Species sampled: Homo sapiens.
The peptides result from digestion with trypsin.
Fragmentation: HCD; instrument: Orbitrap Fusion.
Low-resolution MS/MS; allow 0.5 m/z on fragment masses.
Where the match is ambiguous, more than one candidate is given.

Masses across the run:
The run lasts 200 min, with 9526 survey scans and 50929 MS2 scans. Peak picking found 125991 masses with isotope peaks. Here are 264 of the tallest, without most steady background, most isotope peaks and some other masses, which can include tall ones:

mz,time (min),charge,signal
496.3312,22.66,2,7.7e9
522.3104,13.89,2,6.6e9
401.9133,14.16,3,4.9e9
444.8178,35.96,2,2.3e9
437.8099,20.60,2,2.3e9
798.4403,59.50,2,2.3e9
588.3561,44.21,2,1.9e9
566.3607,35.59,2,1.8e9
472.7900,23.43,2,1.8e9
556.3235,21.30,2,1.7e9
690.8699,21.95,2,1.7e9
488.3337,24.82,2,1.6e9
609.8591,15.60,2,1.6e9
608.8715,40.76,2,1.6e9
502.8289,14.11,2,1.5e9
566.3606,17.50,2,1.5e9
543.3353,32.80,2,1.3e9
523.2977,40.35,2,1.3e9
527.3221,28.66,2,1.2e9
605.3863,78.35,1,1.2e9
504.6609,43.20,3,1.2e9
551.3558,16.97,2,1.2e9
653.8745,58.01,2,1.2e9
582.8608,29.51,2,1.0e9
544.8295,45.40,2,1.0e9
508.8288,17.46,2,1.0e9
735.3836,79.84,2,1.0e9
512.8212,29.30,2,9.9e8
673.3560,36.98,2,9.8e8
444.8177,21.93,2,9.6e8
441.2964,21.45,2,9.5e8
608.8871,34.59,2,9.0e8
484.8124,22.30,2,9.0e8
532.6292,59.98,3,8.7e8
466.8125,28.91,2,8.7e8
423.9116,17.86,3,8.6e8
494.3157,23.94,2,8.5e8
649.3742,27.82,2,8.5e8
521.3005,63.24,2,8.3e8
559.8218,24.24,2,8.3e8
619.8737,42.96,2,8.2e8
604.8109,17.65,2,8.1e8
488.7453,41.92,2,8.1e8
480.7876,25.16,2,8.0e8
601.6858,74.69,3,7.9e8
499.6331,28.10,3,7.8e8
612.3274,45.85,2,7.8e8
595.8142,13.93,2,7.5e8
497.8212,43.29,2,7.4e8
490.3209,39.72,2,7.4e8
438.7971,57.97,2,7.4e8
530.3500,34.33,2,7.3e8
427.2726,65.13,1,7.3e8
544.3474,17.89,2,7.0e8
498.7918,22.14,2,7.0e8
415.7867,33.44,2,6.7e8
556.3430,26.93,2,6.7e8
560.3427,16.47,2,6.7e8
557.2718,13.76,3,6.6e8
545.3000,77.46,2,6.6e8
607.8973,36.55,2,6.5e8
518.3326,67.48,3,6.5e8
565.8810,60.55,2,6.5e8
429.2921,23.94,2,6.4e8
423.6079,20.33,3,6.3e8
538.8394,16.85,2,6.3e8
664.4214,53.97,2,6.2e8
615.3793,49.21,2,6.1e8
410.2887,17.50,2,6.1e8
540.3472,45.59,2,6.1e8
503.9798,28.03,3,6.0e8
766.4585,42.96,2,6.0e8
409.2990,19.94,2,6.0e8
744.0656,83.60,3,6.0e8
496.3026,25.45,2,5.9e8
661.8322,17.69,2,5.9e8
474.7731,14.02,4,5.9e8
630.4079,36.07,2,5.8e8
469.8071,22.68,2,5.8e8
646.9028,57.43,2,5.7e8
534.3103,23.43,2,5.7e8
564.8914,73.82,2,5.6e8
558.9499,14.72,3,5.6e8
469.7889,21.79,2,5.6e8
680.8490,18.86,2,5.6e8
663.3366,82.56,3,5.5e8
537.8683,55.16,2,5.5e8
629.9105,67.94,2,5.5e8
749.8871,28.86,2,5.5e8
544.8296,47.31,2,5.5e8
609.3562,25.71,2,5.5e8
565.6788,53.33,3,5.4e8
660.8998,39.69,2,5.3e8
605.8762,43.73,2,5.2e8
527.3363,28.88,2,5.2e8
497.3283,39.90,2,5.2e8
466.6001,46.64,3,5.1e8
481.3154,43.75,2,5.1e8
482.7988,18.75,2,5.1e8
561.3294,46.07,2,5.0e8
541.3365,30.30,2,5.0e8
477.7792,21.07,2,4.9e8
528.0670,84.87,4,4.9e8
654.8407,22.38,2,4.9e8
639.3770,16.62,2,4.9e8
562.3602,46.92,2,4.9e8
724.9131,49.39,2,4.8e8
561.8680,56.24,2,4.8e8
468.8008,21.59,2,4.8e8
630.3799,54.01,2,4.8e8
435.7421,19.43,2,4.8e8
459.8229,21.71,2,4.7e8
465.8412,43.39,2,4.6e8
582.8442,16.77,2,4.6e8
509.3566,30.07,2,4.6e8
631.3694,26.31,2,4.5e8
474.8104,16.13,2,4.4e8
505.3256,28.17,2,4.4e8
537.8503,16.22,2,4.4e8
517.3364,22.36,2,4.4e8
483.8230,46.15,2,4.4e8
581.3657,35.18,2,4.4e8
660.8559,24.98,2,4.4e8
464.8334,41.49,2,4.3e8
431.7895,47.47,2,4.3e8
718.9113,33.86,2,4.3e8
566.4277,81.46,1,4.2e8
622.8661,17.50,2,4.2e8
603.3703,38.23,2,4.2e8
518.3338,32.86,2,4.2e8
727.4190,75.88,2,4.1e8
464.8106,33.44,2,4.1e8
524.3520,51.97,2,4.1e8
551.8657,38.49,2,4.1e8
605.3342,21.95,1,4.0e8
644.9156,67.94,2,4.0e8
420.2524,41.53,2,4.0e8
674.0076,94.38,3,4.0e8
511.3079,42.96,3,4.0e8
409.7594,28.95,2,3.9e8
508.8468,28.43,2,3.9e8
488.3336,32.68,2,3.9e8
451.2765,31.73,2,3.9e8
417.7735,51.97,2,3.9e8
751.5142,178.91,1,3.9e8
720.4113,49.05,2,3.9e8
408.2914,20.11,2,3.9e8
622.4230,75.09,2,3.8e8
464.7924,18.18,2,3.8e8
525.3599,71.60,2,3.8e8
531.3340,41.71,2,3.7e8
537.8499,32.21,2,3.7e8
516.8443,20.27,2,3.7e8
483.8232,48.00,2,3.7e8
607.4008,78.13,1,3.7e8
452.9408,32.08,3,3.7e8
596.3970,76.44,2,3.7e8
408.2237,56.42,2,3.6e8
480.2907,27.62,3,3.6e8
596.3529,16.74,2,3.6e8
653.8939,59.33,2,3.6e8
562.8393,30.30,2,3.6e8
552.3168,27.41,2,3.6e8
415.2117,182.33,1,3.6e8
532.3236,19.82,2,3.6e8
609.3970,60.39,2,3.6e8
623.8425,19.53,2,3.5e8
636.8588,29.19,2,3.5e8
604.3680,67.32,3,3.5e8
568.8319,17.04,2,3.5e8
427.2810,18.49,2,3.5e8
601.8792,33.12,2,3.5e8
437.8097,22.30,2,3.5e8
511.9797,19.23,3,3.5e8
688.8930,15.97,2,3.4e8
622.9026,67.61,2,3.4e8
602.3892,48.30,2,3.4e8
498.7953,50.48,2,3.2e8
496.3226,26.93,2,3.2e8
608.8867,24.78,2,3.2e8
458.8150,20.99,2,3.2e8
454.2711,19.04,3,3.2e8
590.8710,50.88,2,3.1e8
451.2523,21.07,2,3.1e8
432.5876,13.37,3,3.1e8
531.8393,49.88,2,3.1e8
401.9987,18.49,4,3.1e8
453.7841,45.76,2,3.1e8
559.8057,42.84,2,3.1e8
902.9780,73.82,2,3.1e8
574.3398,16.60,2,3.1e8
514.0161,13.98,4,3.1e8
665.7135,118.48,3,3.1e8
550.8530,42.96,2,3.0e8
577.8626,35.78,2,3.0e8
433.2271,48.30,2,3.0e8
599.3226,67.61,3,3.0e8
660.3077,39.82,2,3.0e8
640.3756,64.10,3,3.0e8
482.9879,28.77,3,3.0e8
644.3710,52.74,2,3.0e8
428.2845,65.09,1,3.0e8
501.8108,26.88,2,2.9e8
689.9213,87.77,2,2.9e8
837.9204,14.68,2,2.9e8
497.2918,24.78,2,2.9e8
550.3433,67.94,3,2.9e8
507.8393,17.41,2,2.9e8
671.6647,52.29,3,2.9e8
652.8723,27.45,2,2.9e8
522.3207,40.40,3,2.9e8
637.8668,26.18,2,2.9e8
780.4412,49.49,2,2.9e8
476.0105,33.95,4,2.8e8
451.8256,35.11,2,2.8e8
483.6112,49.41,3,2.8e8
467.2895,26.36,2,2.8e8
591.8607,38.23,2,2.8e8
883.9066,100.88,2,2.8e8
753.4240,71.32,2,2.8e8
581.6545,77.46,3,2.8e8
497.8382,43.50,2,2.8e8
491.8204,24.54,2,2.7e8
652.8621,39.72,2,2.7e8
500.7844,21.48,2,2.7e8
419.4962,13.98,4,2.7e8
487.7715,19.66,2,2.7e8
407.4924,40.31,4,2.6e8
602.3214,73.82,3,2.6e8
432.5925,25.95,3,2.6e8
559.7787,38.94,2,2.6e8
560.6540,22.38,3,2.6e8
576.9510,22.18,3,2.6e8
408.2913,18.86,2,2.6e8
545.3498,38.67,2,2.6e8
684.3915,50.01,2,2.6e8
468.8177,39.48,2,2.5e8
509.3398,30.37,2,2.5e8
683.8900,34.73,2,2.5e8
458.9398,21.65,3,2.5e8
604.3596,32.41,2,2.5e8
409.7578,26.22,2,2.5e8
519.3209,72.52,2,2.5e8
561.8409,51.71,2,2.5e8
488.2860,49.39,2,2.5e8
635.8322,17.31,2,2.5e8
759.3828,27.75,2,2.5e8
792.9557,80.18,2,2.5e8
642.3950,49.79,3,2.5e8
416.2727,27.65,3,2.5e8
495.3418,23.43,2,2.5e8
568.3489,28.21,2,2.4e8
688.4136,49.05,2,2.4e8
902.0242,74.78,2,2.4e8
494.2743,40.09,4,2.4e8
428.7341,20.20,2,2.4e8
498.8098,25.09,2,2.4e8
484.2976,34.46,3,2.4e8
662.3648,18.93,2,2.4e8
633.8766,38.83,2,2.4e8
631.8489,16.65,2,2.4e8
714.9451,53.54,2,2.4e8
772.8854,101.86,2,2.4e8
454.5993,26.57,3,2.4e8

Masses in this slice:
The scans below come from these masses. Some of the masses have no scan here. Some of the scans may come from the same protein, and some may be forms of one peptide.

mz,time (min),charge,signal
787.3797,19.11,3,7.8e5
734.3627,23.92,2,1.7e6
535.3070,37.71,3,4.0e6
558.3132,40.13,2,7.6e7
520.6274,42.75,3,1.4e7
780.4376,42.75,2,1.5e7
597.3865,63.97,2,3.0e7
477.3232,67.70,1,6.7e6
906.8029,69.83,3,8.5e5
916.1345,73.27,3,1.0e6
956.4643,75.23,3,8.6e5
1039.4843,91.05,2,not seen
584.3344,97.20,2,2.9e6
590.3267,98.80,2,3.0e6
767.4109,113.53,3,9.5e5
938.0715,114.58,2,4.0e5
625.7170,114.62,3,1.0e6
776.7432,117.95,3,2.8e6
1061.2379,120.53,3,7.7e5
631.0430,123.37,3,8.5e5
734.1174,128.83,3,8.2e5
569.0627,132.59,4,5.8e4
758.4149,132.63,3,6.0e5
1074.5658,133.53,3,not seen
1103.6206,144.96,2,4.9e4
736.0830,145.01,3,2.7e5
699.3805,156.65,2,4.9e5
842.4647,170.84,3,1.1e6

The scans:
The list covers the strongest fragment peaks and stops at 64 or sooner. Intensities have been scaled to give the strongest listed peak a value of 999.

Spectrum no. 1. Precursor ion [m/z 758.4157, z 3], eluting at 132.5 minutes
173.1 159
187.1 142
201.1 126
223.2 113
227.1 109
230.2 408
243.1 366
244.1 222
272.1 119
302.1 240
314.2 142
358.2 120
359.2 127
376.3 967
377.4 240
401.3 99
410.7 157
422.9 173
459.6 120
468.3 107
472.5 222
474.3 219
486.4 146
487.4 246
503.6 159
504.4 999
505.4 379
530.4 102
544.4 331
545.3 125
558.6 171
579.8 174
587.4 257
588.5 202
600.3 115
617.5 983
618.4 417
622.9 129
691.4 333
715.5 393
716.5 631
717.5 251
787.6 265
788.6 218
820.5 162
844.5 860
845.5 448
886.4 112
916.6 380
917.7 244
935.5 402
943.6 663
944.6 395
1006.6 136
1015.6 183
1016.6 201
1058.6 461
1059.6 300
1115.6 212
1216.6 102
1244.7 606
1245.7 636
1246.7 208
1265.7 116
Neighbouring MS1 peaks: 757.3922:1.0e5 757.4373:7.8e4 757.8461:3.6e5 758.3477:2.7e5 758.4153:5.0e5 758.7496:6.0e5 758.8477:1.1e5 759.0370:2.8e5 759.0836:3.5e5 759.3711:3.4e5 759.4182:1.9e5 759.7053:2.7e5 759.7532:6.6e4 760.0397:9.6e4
Ions assigned: 376.3 is y1, 504.4 is y2, 617.5 is y3, 716.5 is y4, 787.6 is y5, 916.6 is y6, 359.2 is b1, 474.3 is b2, 587.4 is b3, 844.5 is b5, 422.9 is b5(2+), 943.6 is b6, 472.5 is b6(2+), 1058.6 is b7, 1115.6 is b8, 558.6 is b8(2+), 1244.7 is b9, 622.9 is b9(2+), 486.4 is y2-H2O, 487.4 is y2-NH3, 715.5 is b4 or y11(2+), 377.4 is y1 M+1, 505.4 is y2 M+1, 618.4 is y3 M+1, 717.5 is y4 M+1, 845.5 is b5 M+1, 917.7 is y6 M+1, 944.6 is b6 M+1, 1059.6 is b7 M+1
Sequences that fit:
- [+229.1629]-EDLQEVDGEIEAVLQK[+229.1629] (very strong, 99%)

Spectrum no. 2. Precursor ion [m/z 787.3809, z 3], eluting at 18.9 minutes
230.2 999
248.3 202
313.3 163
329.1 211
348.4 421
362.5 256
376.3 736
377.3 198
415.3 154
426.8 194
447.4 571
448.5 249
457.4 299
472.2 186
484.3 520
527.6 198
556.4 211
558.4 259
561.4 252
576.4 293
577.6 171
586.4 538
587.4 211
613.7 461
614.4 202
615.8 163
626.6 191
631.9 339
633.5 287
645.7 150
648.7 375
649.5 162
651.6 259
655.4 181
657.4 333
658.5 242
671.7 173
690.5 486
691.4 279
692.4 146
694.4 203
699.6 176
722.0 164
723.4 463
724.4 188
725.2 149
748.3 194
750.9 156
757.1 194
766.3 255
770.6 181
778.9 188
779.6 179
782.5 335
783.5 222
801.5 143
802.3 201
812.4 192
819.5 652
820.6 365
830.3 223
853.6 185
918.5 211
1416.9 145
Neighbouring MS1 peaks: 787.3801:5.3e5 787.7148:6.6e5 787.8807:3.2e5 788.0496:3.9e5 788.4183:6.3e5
Ions assigned: 376.3 is y1, 447.4 is y2, 576.4 is y3, 690.5 is y4, 819.5 is y5, 918.5 is y6, 457.4 is b2, 586.4 is b3, 723.4 is b4, 362.5 is b4(2+), 426.8 is b5(2+), 484.3 is b6(2+), 556.4 is b8(2+), 613.7 is b9(2+), 657.4 is b10(2+), 722.0 is b11(2+), 801.5 is y5-H2O, 558.4 is a3 or y3-H2O, 377.3 is y1 M+1, 587.4 is b3 M+1, 691.4 is y4 M+1, 724.4 is b4 M+1, 820.6 is y5 M+1
Sequences that fit:
- [+229.1629]-VQEHEDSGDSEVENEAK[+229.1629] (very strong, 99%)

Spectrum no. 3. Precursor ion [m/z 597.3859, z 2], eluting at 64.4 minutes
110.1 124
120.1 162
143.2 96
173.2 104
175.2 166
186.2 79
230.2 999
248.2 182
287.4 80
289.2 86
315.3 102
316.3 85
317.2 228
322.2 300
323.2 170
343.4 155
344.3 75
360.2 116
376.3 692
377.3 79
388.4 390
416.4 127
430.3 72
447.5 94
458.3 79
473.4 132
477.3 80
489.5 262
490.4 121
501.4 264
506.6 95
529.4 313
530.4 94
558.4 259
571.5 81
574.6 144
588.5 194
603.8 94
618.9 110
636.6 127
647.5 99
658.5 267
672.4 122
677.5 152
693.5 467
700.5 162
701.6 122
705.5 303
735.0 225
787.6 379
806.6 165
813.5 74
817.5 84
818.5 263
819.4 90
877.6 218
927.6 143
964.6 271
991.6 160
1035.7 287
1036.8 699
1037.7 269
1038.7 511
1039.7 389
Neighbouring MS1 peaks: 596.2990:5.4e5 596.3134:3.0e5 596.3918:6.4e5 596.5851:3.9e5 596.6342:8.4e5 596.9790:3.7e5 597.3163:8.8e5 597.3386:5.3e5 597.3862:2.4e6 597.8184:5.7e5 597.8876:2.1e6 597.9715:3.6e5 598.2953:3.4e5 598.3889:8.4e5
Ions assigned: 376.3 is y1, 489.5 is y2, 636.6 is y3, 693.5 is y4, 806.6 is y5, 877.6 is y6, 317.2 is b1, 388.4 is b2, 501.4 is b3, 558.4 is b4, 705.5 is b5, 818.5 is b6, 289.2 is a1, 360.2 is a2, 473.4 is a3, 677.5 is a5, 588.5 is precursor-H2O(2+), 120.1 is imm(F), 377.3 is y1 M+1, 819.4 is b6 M+1
Sequences that fit:
- [+229.1629]-SALGFIK[+229.1629] (very strong, 99%)

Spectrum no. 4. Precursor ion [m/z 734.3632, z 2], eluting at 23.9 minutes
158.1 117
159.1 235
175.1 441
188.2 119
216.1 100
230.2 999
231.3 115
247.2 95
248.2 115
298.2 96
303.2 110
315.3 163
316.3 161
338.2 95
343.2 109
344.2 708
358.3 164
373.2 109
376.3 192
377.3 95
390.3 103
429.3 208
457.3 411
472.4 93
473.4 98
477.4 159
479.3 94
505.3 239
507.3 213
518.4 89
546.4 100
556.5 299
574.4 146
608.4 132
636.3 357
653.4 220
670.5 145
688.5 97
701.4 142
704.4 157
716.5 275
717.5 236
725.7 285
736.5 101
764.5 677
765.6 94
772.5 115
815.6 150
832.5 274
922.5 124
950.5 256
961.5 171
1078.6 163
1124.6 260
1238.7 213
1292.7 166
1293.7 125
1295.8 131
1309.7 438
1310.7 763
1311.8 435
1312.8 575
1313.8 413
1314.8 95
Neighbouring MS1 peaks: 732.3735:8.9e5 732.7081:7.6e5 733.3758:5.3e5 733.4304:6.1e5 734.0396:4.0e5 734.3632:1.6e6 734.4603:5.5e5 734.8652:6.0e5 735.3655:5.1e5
Ions assigned: 175.1 is y1, 303.2 is y2, 390.3 is y3, 518.4 is y4, 704.4 is y5, 832.5 is y6, 961.5 is y7, 1124.6 is y8, 344.2 is b1, 507.3 is b2, 636.3 is b3, 764.5 is b4, 950.5 is b5, 1078.6 is b6, 373.2 is y3-NH3, 479.3 is a2, 608.4 is a3, 922.5 is a5, 159.1 is imm(W), 765.6 is b4 M+1
Sequences that fit:
- [+229.1629]-NYEQWQSQR (very strong, 99%)

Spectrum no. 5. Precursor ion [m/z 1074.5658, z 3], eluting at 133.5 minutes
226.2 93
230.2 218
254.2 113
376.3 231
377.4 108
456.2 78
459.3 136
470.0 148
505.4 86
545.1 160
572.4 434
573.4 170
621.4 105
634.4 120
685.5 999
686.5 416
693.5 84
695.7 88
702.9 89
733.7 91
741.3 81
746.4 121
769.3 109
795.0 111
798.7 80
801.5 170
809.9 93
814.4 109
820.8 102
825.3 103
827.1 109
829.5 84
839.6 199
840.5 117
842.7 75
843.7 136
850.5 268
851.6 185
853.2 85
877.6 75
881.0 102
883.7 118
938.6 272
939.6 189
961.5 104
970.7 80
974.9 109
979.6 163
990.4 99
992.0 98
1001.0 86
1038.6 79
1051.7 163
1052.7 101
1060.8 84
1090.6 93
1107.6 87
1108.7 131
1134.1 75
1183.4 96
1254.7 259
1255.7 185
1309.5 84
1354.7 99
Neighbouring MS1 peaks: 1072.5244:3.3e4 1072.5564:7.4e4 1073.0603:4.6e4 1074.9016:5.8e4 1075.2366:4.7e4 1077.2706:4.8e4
Ions assigned: 376.3 is y1, 505.4 is y2, 634.4 is y3, 850.5 is y5, 979.6 is y6, 1107.6 is y7, 1254.7 is y8, 798.7 is y11(2+), 842.7 is y12(2+), 459.3 is b3, 572.4 is b4, 685.5 is b5, 839.6 is b7, 938.6 is b8, 1051.7 is b9, 1108.7 is b10, 746.4 is y4-NH3, 961.5 is y6-H2O, 1090.6 is b10-H2O or y7-NH3, 573.4 is b4 M+1, 686.5 is b5 M+1, 840.5 is b7 M+1, 851.6 is y5 M+1, 939.6 is b8 M+1, 1052.7 is b9 M+1, 1255.7 is y8 M+1
Sequences that fit:
- [+229.1629]-ASAILPGVLGSETLSNEVFQESEEEK[+229.1629] (very strong, 99%)

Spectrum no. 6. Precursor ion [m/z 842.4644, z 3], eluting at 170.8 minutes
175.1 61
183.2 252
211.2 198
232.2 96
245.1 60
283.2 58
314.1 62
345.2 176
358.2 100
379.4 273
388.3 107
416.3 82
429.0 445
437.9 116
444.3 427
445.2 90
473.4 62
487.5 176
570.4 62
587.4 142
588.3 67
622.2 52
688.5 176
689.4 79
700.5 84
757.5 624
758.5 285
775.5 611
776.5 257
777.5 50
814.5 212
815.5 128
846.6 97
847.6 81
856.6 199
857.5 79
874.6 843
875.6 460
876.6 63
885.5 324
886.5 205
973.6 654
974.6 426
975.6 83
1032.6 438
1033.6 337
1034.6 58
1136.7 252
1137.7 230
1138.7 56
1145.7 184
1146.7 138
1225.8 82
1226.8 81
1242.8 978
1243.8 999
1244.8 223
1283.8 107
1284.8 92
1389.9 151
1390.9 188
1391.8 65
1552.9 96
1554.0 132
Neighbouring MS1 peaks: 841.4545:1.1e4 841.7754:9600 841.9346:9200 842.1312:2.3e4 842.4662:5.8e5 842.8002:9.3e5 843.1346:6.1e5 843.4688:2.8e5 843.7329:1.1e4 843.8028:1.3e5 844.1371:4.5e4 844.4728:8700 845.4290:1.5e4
Ions assigned: 175.1 is y1, 232.2 is y2, 473.4 is y4, 587.4 is y5, 700.5 is y6, 814.5 is y7, 885.5 is y8, 1032.6 is y9, 1145.7 is y10, 1242.8 is y11, 622.2 is y11(2+), 1389.9 is y12, 1552.9 is y13, 444.3 is b2, 688.5 is b4, 775.5 is b5, 388.3 is b5(2+), 874.6 is b6, 437.9 is b6(2+), 973.6 is b7, 487.5 is b7(2+), 1136.7 is b8, 1283.8 is b9, 570.4 is y5-NH3, 757.5 is b5-H2O, 416.3 is a2, 846.6 is a6, 345.2 is b1 or y3, 856.6 is b6-H2O or b13(2+), 445.2 is b2 M+1, 588.3 is y5 M+1, 689.4 is b4 M+1, 758.5 is b5-H2O M+1, 776.5 is b5 M+1, 815.5 is y7 M+1, 875.6 is b6 M+1, 886.5 is y8 M+1, 974.6 is b7 M+1, 1033.6 is y9 M+1, 1137.7 is b8 M+1, 1146.7 is y10 M+1, 1284.8 is b9 M+1
Sequences that fit:
- [+229.1629]-DVPFSVVYFPLFANLNQLGR (very strong, 99%)

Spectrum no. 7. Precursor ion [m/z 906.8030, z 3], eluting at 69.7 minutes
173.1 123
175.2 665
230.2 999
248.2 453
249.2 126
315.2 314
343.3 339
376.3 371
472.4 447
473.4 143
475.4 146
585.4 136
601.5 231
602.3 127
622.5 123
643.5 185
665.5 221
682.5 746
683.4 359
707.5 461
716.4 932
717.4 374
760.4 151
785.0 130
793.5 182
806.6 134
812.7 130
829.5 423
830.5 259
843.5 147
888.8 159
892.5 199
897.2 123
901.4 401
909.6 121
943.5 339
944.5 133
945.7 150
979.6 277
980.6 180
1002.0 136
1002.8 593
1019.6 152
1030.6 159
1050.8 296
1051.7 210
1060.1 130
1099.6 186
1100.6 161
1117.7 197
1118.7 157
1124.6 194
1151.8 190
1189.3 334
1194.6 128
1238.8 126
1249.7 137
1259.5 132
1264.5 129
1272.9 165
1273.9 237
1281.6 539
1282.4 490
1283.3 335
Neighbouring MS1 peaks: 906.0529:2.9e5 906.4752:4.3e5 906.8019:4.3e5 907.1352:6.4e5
Ions assigned: 175.2 is y1, 585.4 is y5, 682.5 is y6, 945.7 is y18(2+), 1002.0 is y19(2+), 343.3 is b1, 472.4 is b2, 601.5 is b3, 716.4 is b4, 829.5 is b5, 943.5 is b6, 1030.6 is b7, 1117.7 is b8, 1272.9 is b22(2+), 665.5 is y6-NH3, 979.6 is y9-NH3, 1238.8 is y12-NH3, 1099.6 is b8-H2O, 315.2 is a1, 888.8 is y17(2+) or b15-H2O(2+), 473.4 is b2 M+1, 683.4 is y6 M+1, 717.4 is b4 M+1, 830.5 is b5 M+1, 944.5 is b6 M+1, 980.6 is y9-NH3 M+1, 1118.7 is b8 M+1
Sequences that fit:
- [+229.1629]-LEEDINSSMTNSTAASRPPVTLR (very strong, 99%)

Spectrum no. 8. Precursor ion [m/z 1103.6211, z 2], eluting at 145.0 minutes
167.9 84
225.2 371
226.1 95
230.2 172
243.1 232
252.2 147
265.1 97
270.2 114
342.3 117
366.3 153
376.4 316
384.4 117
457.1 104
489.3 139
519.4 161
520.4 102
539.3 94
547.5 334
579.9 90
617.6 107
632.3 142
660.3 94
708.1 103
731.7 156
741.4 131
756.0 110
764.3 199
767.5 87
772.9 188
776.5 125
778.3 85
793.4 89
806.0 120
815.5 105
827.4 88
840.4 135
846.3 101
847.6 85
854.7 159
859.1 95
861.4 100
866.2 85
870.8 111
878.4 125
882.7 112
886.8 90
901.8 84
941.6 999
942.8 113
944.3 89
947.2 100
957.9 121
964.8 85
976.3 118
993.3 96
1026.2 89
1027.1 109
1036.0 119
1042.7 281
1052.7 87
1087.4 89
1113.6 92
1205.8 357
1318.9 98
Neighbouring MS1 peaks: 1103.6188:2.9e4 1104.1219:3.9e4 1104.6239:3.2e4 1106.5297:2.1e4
Ions assigned: 376.4 is y1, 489.3 is y2, 617.6 is y3, 731.7 is y4, 941.6 is y6, 1042.7 is y7, 1205.8 is y8, 1318.9 is y9, 243.1 is b2, 342.3 is b3, 225.2 is b2-H2O, 942.8 is y6 M+1
Sequences that fit:
- [+42.0106]-SLVPATNYIYTPLNQLK[+229.1629] (very strong, 99%)

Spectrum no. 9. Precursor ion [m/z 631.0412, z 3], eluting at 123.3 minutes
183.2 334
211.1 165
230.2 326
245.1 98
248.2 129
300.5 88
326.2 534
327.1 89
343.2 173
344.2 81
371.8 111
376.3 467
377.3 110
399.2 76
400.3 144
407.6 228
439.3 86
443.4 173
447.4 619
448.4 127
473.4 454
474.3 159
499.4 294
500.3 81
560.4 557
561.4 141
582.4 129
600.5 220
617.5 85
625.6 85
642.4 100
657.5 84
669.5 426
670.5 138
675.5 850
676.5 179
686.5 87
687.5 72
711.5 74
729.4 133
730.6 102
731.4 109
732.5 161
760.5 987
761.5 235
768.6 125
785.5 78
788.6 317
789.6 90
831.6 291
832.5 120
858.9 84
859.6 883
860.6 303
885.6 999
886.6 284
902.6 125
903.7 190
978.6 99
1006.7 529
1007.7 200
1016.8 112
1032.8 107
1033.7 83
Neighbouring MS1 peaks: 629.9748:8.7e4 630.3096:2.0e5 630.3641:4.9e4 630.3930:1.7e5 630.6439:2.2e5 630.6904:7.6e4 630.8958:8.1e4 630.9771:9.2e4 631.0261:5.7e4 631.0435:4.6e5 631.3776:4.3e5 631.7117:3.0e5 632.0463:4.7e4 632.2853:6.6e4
Ions assigned: 376.3 is y1, 447.4 is y2, 560.4 is y3, 675.5 is y4, 788.6 is y5, 885.6 is y6, 443.4 is y6(2+), 1032.8 is y7, 400.3 is b2, 499.4 is b3, 600.5 is b4, 760.5 is b5, 859.6 is b6, 1006.7 is b7, 582.4 is b4-H2O, 732.5 is a5, 657.5 is y4-H2O or b10-H2O(2+), 377.3 is y1 M+1, 448.4 is y2 M+1, 500.3 is b3 M+1, 561.4 is y3 M+1, 676.5 is y4 M+1, 761.5 is b5 M+1, 789.6 is y5 M+1, 860.6 is b6 M+1, 886.6 is y6 M+1, 1007.7 is b7 M+1, 1033.7 is y7 M+1
Sequences that fit:
- [+229.1629]-IGVTC[+57.0215]VFPIDLAK[+229.1629] (very strong, 99%)

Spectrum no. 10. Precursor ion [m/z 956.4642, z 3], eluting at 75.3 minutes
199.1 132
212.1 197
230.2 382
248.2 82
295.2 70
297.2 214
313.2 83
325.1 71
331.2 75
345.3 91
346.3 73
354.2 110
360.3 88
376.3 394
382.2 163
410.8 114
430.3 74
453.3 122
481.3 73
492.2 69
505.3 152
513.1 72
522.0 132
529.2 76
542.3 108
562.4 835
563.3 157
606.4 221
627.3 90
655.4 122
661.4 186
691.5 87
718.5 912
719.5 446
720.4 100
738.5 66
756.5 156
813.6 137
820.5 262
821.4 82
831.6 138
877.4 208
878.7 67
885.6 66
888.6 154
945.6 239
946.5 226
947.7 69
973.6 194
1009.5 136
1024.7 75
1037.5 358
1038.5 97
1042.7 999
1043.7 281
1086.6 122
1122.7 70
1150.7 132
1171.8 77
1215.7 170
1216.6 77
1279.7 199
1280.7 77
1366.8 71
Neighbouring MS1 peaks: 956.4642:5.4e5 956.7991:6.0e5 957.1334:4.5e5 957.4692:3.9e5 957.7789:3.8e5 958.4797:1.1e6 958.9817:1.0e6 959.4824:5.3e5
Ions assigned: 376.3 is y1, 505.3 is y2, 562.4 is y3, 661.4 is y4, 331.2 is y4(2+), 718.5 is y5, 831.6 is y6, 888.6 is y7, 945.6 is y8, 1042.7 is y9, 522.0 is y9(2+), 1171.8 is y10, 345.3 is b1, 492.2 is b2, 606.4 is b3, 820.5 is b5, 410.8 is b5(2+), 877.4 is b6, 1037.5 is b7, 1150.7 is b8, 1279.7 is b9, 1366.8 is b10, 813.6 is y6-H2O, 1009.5 is a7, 563.3 is y3 M+1, 821.4 is b5 M+1, 1038.5 is b7 M+1, 1043.7 is y9 M+1, 1280.7 is b9 M+1
Sequences that fit:
- [+229.1629]-DM[+15.9949]NLTGC[+57.0215]LESGGSEEPGGIGVGEK[+229.1629] (very strong, 99%)

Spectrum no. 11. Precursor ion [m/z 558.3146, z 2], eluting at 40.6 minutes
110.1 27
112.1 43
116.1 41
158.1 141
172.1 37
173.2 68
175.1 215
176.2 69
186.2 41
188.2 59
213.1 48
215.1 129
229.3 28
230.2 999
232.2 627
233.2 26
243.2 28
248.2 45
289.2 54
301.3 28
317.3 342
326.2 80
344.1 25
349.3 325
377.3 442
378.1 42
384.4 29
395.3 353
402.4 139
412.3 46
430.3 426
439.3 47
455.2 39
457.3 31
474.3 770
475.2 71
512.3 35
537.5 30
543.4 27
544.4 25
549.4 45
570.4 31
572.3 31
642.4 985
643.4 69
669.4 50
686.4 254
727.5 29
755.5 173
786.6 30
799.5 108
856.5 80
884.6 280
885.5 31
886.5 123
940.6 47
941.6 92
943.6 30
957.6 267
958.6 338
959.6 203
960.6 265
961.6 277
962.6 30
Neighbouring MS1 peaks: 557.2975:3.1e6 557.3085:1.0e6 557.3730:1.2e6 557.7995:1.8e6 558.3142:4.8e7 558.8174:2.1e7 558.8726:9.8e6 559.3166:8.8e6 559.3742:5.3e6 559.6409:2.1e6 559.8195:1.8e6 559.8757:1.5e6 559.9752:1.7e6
Ions assigned: 175.1 is y1, 232.2 is y2, 474.3 is y4, 686.4 is y6, 799.5 is y7, 317.3 is b1, 430.3 is b2, 642.4 is b4, 755.5 is b5, 884.6 is b6, 941.6 is b7, 158.1 is y1-NH3, 215.1 is y2-NH3, 457.3 is y4-NH3, 572.3 is y5-NH3, 669.4 is y6-NH3, 412.3 is b2-H2O, 289.2 is a1, 402.4 is a2, 727.5 is a5, 856.5 is a6, 549.4 is precursor-H2O(2+), 475.2 is y4 M+1, 643.4 is b4 M+1, 885.5 is b6 M+1
Sequences that fit:
- [+229.1629]-SLPDLEGR (very strong, 98%)

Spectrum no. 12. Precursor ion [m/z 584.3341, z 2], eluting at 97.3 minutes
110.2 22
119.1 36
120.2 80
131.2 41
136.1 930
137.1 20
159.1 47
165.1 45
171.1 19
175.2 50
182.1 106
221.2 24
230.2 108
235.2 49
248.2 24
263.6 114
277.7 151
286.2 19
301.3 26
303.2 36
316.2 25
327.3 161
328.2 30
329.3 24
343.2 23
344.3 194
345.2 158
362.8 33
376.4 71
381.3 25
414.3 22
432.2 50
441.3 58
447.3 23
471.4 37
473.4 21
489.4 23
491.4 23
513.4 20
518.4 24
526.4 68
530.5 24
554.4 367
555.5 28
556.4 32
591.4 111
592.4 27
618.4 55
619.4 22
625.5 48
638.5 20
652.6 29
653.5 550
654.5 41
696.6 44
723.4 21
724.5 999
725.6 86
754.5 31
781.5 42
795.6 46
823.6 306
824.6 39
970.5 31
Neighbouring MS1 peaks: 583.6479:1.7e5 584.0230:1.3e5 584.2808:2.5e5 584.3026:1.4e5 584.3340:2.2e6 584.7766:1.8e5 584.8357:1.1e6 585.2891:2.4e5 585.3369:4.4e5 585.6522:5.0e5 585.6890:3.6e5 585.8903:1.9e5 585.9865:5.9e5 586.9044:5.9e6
Ions assigned: 182.1 is y1, 345.2 is y2, 344.3 is b1, 441.3 is b2, 554.4 is b3, 653.5 is b4, 724.5 is b5, 823.6 is b6, 327.3 is y2-H2O, 316.2 is a1, 526.4 is a3, 625.5 is a4, 696.6 is a5, 795.6 is a6, 136.1 is imm(Y), 555.5 is b3 M+1, 654.5 is b4 M+1, 725.6 is b5 M+1
Sequences that fit:
- [+229.1629]-NPLVAVYY (very strong, 99%)

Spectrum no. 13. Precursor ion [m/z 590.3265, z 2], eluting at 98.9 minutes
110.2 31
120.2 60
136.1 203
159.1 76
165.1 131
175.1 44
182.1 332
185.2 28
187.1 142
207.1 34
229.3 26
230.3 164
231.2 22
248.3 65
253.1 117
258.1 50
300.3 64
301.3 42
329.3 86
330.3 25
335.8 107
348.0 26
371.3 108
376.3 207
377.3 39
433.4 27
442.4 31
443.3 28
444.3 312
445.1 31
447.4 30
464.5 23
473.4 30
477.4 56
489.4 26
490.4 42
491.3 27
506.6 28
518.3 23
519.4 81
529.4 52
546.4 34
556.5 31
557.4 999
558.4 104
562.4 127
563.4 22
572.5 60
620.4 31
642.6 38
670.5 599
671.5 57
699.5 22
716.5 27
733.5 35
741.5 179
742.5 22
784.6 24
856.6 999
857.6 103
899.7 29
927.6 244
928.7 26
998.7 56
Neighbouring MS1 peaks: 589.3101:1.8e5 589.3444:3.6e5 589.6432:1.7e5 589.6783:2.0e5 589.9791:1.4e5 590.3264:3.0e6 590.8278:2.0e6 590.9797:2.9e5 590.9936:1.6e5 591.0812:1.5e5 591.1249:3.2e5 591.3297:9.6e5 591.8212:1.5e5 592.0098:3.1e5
Ions assigned: 182.1 is y1, 253.1 is y2, 329.3 is b1, 444.3 is b2, 557.4 is b3, 670.5 is b4, 741.5 is b5, 856.6 is b6, 927.6 is b7, 998.7 is b8, 165.1 is y1-NH3, 529.4 is a3, 136.1 is imm(Y), 445.1 is b2 M+1, 558.4 is b3 M+1, 671.5 is b4 M+1, 742.5 is b5 M+1, 857.6 is b6 M+1, 928.7 is b7 M+1
Sequences that fit:
- [+229.1629]-VDIIADAAY (very strong, 99%)

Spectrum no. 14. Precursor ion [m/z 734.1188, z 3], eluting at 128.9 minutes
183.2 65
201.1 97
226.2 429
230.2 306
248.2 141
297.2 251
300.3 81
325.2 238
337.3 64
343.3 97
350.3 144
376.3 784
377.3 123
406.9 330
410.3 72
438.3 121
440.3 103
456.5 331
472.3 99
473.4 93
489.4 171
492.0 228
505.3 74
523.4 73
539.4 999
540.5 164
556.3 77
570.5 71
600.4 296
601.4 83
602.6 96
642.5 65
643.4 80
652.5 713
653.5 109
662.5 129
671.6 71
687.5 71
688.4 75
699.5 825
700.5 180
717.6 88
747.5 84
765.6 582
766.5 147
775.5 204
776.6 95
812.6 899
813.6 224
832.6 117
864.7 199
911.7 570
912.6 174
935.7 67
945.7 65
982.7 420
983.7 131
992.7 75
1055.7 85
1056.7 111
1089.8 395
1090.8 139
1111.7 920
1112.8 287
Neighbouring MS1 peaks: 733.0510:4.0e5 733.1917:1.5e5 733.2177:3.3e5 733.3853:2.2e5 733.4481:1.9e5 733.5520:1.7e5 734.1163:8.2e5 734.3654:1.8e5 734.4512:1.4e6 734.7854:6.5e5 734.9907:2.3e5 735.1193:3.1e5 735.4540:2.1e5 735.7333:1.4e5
Ions assigned: 376.3 is y1, 539.4 is y2, 652.5 is y3, 765.6 is y4, 864.7 is y5, 935.7 is y6, 992.7 is y7, 1089.8 is y8, 343.3 is b1, 472.3 is b2, 600.4 is b3, 699.5 is b4, 350.3 is b4(2+), 812.6 is b5, 406.9 is b5(2+), 911.7 is b6, 456.5 is b6(2+), 982.7 is b7, 1111.7 is b8, 556.3 is b8(2+), 747.5 is y4-H2O, 671.6 is a4, 377.3 is y1 M+1, 540.5 is y2 M+1, 601.4 is b3 M+1, 653.5 is y3 M+1, 700.5 is b4 M+1, 766.5 is y4 M+1, 813.6 is b5 M+1, 912.6 is b6 M+1, 983.7 is b7 M+1, 1090.8 is y8 M+1, 1112.8 is b8 M+1
Sequences that fit:
- [+229.1629]-IEQVIVAEPGAVLLYK[+229.1629] (very strong, 99%)

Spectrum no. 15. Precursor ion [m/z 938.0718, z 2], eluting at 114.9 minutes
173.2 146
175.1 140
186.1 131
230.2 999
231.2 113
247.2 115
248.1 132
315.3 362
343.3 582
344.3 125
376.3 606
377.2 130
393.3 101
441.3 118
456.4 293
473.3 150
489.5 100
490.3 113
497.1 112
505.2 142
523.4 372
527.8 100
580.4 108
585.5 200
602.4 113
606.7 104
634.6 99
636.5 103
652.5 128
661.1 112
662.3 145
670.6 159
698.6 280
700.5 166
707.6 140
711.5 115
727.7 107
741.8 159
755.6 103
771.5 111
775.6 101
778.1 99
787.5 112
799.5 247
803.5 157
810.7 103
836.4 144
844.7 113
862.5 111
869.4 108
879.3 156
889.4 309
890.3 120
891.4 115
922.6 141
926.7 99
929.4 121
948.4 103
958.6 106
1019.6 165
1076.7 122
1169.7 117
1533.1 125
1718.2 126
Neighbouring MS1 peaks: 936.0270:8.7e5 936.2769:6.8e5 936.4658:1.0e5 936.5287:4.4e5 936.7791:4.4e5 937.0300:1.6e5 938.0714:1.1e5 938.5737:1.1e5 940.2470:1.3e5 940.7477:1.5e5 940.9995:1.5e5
Ions assigned: 376.3 is y1, 523.4 is y2, 636.5 is y3, 707.6 is y4, 922.6 is y6, 1019.6 is y7, 1076.7 is y8, 1533.1 is y12, 343.3 is b1, 456.4 is b2, 585.5 is b3, 698.6 is b4, 799.5 is b5, 803.5 is y5-H2O, 315.3 is a1, 771.5 is a5, 929.4 is precursor-H2O(2+), 377.2 is y1 M+1
Sequences that fit:
- [+229.1629]-IIT[+27.9949]LTGPTNAIFK[+229.1629] (strong, 85%)
- [+229.1629]-IITLT[+27.9949]GPTNAIFK[+229.1629] (very weak, 5%)
The peaks do not settle the modification site.

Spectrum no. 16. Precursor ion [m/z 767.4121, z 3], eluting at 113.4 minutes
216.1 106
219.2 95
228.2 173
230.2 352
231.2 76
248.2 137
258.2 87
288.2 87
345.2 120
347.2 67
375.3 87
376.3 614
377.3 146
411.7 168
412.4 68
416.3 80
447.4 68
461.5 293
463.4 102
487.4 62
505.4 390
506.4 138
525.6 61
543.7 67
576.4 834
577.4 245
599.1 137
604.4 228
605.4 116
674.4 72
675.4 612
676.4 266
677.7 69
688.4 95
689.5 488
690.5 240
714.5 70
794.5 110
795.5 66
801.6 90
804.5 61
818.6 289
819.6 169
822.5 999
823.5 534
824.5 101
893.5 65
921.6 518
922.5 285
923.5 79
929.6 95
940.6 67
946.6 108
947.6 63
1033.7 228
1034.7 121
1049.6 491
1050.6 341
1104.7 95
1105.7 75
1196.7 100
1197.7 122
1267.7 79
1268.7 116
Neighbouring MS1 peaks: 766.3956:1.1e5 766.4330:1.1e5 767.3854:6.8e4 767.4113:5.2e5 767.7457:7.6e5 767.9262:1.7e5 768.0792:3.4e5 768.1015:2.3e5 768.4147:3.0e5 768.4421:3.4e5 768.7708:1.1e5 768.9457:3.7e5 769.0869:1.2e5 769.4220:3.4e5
Ions assigned: 376.3 is y1, 505.4 is y2, 576.4 is y3, 689.5 is y4, 818.6 is y5, 946.6 is y6, 1033.7 is y7, 1104.7 is y8, 604.4 is b4, 675.4 is b5, 822.5 is b6, 921.6 is b7, 461.5 is b7(2+), 1049.6 is b8, 525.6 is b8(2+), 1196.7 is b9, 599.1 is b9(2+), 1267.7 is b10, 487.4 is y2-H2O, 801.6 is y5-NH3, 929.6 is y6-NH3, 447.4 is a3, 794.5 is a6, 893.5 is a7, 377.3 is y1 M+1, 506.4 is y2 M+1, 577.4 is y3 M+1, 605.4 is b4 M+1, 676.4 is b5 M+1, 819.6 is y5 M+1, 823.5 is b6 M+1, 922.5 is b7 M+1, 947.6 is y6 M+1, 1034.7 is y7 M+1, 1050.6 is b8 M+1, 1105.7 is y8 M+1
Sequences that fit:
- [+229.1629]-STGEAFVQFASQEIAEK[+229.1629] (very strong, 99%)

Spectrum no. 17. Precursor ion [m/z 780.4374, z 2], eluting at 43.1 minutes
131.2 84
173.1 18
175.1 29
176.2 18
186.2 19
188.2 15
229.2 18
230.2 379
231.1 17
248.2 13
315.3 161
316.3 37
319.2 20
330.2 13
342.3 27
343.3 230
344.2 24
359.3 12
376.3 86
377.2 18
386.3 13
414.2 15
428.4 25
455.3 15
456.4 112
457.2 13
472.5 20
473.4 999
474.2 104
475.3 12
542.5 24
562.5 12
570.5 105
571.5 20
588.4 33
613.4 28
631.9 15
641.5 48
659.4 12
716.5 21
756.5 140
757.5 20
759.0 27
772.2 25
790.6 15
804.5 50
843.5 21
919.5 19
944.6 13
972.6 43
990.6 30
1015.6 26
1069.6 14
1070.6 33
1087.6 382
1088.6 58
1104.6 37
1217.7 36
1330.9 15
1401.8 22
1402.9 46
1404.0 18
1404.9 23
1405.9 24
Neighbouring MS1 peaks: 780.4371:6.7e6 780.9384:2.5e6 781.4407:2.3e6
Ions assigned: 376.3 is y1, 473.4 is y2, 588.4 is y3, 804.5 is y5, 990.6 is y7, 1104.6 is y8, 1217.7 is y9, 343.3 is b1, 456.4 is b2, 570.5 is b3, 641.5 is b4, 756.5 is b5, 843.5 is b6, 972.6 is b7, 1087.6 is b8, 1069.6 is b8-H2O, 1070.6 is b8-NH3, 315.3 is a1, 428.4 is a2, 542.5 is a3, 613.4 is a4, 377.2 is y1 M+1, 457.2 is b2 M+1, 474.2 is y2 M+1, 757.5 is b5 M+1, 1088.6 is b8 M+1
Sequences that fit:
- [+229.1629]-IINADSEDPK[+229.1629] (very strong, 99%)

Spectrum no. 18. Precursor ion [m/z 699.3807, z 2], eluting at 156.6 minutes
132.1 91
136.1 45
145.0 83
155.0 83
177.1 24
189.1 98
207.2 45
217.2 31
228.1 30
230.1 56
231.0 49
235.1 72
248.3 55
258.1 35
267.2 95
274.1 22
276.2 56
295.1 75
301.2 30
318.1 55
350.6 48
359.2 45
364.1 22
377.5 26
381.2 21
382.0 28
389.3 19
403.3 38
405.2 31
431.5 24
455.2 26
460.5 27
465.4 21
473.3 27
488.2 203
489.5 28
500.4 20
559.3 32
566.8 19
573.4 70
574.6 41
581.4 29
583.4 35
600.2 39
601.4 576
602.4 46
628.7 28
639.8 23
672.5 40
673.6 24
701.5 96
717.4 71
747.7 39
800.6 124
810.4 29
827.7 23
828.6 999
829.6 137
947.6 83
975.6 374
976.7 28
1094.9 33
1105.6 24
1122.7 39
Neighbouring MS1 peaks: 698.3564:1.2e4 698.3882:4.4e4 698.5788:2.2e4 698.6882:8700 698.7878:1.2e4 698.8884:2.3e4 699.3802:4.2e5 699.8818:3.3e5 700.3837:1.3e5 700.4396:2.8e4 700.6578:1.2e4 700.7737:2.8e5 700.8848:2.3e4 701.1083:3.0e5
Ions assigned: 132.1 is y1, 189.1 is y2, 276.2 is y3, 359.2 is b1, 488.2 is b2, 601.4 is b3, 828.6 is b5, 975.6 is b6, 1122.7 is b7, 258.1 is y3-H2O, 405.2 is y4-H2O, 583.4 is b3-H2O, 810.4 is b5-H2O, 1105.6 is b7-NH3, 573.4 is a3, 672.5 is a4, 800.6 is a5, 947.6 is a6, 602.4 is b3 M+1, 829.6 is b5 M+1, 976.7 is b6 M+1
Sequences that fit:
- [+229.1629]-EEIVQFFSGL (very strong, 99%)

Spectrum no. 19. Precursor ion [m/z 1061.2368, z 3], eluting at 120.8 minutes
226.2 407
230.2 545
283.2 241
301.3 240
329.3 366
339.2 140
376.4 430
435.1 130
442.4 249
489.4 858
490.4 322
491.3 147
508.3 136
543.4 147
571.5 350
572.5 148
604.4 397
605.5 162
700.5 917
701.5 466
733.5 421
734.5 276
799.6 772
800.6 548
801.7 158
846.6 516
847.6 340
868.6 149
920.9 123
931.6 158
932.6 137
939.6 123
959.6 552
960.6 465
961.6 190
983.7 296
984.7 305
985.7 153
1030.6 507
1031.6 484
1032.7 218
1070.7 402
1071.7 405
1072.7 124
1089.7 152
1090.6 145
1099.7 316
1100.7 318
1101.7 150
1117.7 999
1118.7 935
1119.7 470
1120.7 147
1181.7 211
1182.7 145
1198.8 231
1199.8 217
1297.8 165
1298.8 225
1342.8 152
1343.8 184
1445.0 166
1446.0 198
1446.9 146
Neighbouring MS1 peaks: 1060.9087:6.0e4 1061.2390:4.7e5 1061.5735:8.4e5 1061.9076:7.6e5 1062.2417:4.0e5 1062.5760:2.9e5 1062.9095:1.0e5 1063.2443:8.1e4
Ions assigned: 376.4 is y1, 489.4 is y2, 604.4 is y3, 733.5 is y4, 846.6 is y5, 983.7 is y6, 1070.7 is y7, 1198.8 is y8, 1297.8 is y9, 1445.0 is y10, 920.9 is y15(2+), 984.7 is y16(2+), 329.3 is b1, 442.4 is b2, 571.5 is b3, 700.5 is b4, 799.6 is b5, 959.6 is b6, 1030.6 is b7, 1117.7 is b8, 1342.8 is b10, 1181.7 is y8-NH3, 1099.7 is b8-H2O, 301.3 is a1, 543.4 is a3, 931.6 is a6, 1089.7 is a8, 490.4 is y2 M+1, 572.5 is b3 M+1, 605.5 is y3 M+1, 701.5 is b4 M+1, 847.6 is y5 M+1, 1182.7 is y8-NH3 M+1, 1199.8 is y8 M+1
Sequences that fit:
- [+229.1629]-VLEEVC[+57.0215]ASPQGPGALFVQSHLEDLK[+229.1629] (very strong, 99%)

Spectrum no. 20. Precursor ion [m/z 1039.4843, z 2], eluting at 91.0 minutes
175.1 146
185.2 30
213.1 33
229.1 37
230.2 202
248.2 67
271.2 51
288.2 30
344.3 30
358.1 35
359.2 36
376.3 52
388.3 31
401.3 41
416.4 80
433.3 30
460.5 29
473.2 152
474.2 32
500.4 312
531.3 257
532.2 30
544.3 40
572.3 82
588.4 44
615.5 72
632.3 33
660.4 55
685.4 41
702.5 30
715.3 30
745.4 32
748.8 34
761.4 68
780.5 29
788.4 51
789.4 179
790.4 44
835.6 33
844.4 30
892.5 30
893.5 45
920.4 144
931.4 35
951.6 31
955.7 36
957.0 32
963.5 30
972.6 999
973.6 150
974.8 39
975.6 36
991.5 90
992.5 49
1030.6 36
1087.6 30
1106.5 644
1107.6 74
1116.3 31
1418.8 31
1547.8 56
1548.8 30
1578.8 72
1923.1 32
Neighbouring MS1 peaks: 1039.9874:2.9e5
Ions assigned: 175.1 is y1, 288.2 is y2, 401.3 is y3, 500.4 is y4, 615.5 is y5, 972.6 is y8, 1087.6 is y9, 544.3 is y9(2+), 1418.8 is y12, 1547.8 is y13, 416.4 is b2, 531.3 is b3, 660.4 is b4, 789.4 is b5, 920.4 is b6, 991.5 is b7, 1106.5 is b8, 1578.8 is b12, 271.2 is y2-NH3, 388.3 is a2, 632.3 is a4, 761.4 is a5, 892.5 is a6, 963.5 is a7, 1030.6 is precursor-H2O(2+), 532.2 is b3 M+1, 790.4 is b5 M+1, 973.6 is y8 M+1, 992.5 is b7 M+1, 1107.6 is b8 M+1, 1548.8 is y13 M+1
Sequences that fit:
- [+229.1629]-GEDEEMADPMEDVIIR (very strong, 99%)

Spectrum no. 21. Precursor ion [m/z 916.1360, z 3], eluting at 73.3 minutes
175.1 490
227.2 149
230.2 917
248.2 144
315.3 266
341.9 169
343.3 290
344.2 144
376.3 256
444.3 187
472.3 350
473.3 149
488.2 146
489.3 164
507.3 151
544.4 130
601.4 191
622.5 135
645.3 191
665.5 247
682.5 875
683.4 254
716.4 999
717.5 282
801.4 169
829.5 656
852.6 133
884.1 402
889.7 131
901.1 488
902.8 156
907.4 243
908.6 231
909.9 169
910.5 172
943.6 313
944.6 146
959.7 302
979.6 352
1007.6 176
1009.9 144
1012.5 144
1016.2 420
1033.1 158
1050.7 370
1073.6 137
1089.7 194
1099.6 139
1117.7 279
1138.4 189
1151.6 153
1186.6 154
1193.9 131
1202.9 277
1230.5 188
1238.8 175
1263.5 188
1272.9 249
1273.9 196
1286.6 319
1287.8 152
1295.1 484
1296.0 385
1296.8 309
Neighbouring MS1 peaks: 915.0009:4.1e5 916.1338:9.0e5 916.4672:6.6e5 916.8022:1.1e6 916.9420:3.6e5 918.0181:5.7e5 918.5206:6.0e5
Ions assigned: 175.1 is y1, 488.2 is y4, 682.5 is y6, 341.9 is y6(2+), 959.7 is y18(2+), 1016.2 is y19(2+), 1073.6 is y20(2+), 1138.4 is y21(2+), 1202.9 is y22(2+), 343.3 is b1, 472.3 is b2, 601.4 is b3, 716.4 is b4, 829.5 is b5, 943.6 is b6, 1117.7 is b8, 1033.1 is b17(2+), 1286.6 is b22(2+), 665.5 is y6-NH3, 979.6 is y9-NH3, 1012.5 is b7-H2O, 1099.6 is b8-H2O, 315.3 is a1, 444.3 is a2, 902.8 is y17(2+) or b15-H2O(2+), 910.5 is precursor-H2O(3+), 473.3 is b2 M+1, 683.4 is y6 M+1, 717.5 is b4 M+1, 944.6 is b6 M+1
Sequences that fit:
- [+229.1629]-LEEDINSSMTNS[+27.9949]TAASRPPVTLR (very weak, 30%)
- [+229.1629]-LEEDINSSMT[+27.9949]NSTAASRPPVTLR (very weak, 20%)
- [+229.1629]-LEEDINSS[+27.9949]MTNSTAASRPPVTLR (very weak, 15%)
- [+229.1629]-LEEDINSSMTNST[+27.9949]AASRPPVTLR (very weak, 10%)
- none of these (very weak, 25%)
The peaks do not settle the modification site.

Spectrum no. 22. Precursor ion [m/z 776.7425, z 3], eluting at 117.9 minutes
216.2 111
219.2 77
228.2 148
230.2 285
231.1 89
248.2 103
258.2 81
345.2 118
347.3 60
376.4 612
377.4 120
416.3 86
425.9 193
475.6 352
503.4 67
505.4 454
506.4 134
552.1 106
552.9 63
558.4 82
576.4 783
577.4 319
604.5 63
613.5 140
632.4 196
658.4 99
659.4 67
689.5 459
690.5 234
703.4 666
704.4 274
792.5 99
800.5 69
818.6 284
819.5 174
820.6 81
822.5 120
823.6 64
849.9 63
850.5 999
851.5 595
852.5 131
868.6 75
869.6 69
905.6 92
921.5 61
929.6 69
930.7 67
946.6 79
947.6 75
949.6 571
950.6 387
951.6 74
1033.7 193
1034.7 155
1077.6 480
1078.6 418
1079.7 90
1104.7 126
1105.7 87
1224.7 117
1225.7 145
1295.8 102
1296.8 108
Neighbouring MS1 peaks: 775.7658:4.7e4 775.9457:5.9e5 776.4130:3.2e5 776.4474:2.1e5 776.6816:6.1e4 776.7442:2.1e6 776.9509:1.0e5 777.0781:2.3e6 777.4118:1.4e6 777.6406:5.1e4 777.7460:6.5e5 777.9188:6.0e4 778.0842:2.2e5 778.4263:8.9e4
Relative to scan 16, this peptide measures about 27.99 Da heavier. Recurring here: that scan's y1, y2, y3, y4, y5, y6, y7 and y8. Moved by the same mass: that scan's b4 to 632.4, b5 to 703.4, b6 to 850.5, b7 to 949.6, b8 to 1077.6.
Ions assigned: 376.4 is y1, 505.4 is y2, 576.4 is y3, 689.5 is y4, 818.6 is y5, 946.6 is y6, 1033.7 is y7, 1104.7 is y8, 345.2 is b1, 503.4 is b3, 632.4 is b4, 703.4 is b5, 850.5 is b6, 425.9 is b6(2+), 949.6 is b7, 1077.6 is b8, 1224.7 is b9, 1295.8 is b10, 558.4 is y3-H2O, 800.5 is y5-H2O, 929.6 is y6-NH3, 822.5 is a6, 921.5 is a7, 377.4 is y1 M+1, 506.4 is y2 M+1, 577.4 is y3 M+1, 704.4 is b5 M+1, 819.5 is y5 M+1, 851.5 is b6 M+1, 950.6 is b7 M+1, 1034.7 is y7 M+1, 1078.6 is b8 M+1, 1105.7 is y8 M+1
Sequences that fit:
- [+229.1629]-S[+27.9949]TGEAFVQFASQEIAEK[+229.1629] (moderate, 65%)
- [+229.1629]-ST[+27.9949]GEAFVQFASQEIAEK[+229.1629] (very weak, 25%)
The peaks do not settle the modification site.

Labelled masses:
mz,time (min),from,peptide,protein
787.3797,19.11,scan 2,[+229.1629]-VQEHEDSGDSEVENEAK[+229.1629],UTP18
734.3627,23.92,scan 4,[+229.1629]-NYEQWQSQR,WWP2
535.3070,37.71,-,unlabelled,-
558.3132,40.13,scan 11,[+229.1629]-SLPDLEGR,PSMC2
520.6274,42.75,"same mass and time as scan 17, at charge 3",[+229.1629]-IINADSEDPK[+229.1629],PSMC2
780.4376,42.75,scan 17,[+229.1629]-IINADSEDPK[+229.1629],PSMC2
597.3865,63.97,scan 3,[+229.1629]-SALGFIK[+229.1629],RRP12
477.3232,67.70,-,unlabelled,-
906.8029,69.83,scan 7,[+229.1629]-LEEDINSSMTNSTAASRPPVTLR,PCBP1
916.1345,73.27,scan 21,[+229.1629]-LEEDINSSMTNS[+27.9949]TAASRPPVTLR (only a guess),"PCBP1, if the peptide is right"
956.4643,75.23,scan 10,[+229.1629]-DM[+15.9949]NLTGC[+57.0215]LESGGSEEPGGIGVGEK[+229.1629],TNKS1BP1
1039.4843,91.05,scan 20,[+229.1629]-GEDEEMADPMEDVIIR,RRP12
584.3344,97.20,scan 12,[+229.1629]-NPLVAVYY,STUB1
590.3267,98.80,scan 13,[+229.1629]-VDIIADAAY,HSDL2
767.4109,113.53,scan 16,[+229.1629]-STGEAFVQFASQEIAEK[+229.1629],HNRNPH1 (or a close relative)
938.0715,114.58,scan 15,[+229.1629]-IIT[+27.9949]LTGPTNAIFK[+229.1629] (site uncertain),PCBP1
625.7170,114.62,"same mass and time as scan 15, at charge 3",[+229.1629]-IIT[+27.9949]LTGPTNAIFK[+229.1629] (site uncertain),PCBP1
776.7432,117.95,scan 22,[+229.1629]-S[+27.9949]TGEAFVQFASQEIAEK[+229.1629] (site uncertain),HNRNPH1 (or a close relative)
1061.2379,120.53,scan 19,[+229.1629]-VLEEVC[+57.0215]ASPQGPGALFVQSHLEDLK[+229.1629],RRP12
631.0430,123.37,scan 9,[+229.1629]-IGVTC[+57.0215]VFPIDLAK[+229.1629],SLC25A22
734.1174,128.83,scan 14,[+229.1629]-IEQVIVAEPGAVLLYK[+229.1629],COG6
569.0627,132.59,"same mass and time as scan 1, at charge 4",[+229.1629]-EDLQEVDGEIEAVLQK[+229.1629],NVL
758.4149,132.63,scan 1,[+229.1629]-EDLQEVDGEIEAVLQK[+229.1629],NVL
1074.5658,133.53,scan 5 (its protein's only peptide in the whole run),[+229.1629]-ASAILPGVLGSETLSNEVFQESEEEK[+229.1629],NIBAN1 (rests on one peptide)
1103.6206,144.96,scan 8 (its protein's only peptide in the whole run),[+42.0106]-SLVPATNYIYTPLNQLK[+229.1629],POT1 (rests on one peptide)
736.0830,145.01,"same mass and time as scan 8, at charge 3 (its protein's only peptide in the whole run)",[+42.0106]-SLVPATNYIYTPLNQLK[+229.1629],POT1 (rests on one peptide)
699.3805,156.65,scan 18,[+229.1629]-EEIVQFFSGL,HNRNPH1 (or a close relative)
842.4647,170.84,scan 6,[+229.1629]-DVPFSVVYFPLFANLNQLGR,SLC25A22

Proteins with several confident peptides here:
- Scans 3, 19 and 20: 3 peptides of RRP12-like protein (RRP12, Q5JTH9). These scans cover residues 794-818, 961-967 and 1173-1188 of its 1297 residues.
- Scans 6 and 9: 2 peptides of Mitochondrial glutamate carrier 1 (SLC25A22, Q9H936). These scans cover residues 21-33 and 197-216 of its 323 residues.
- Scans 7 and 15: 2 peptides of Poly(rC)-binding protein 1 (PCBP1, Q15365). These scans cover residues 58-70 and 79-101 of its 356 residues. Scan 21 may belong here too.
- Scans 11 and 17: 2 peptides of 26S proteasome regulatory subunit 7 (PSMC2, P35998). These scans cover residues 101-110 and 344-351 of its 433 residues.
- Scans 16, 18 and 22: 2 peptides of Heterogeneous nuclear ribonucleoprotein H (HNRNPH1, P31943). These scans cover residues 125-134 and 151-167 of its 449 residues. Each could also come from a close relative.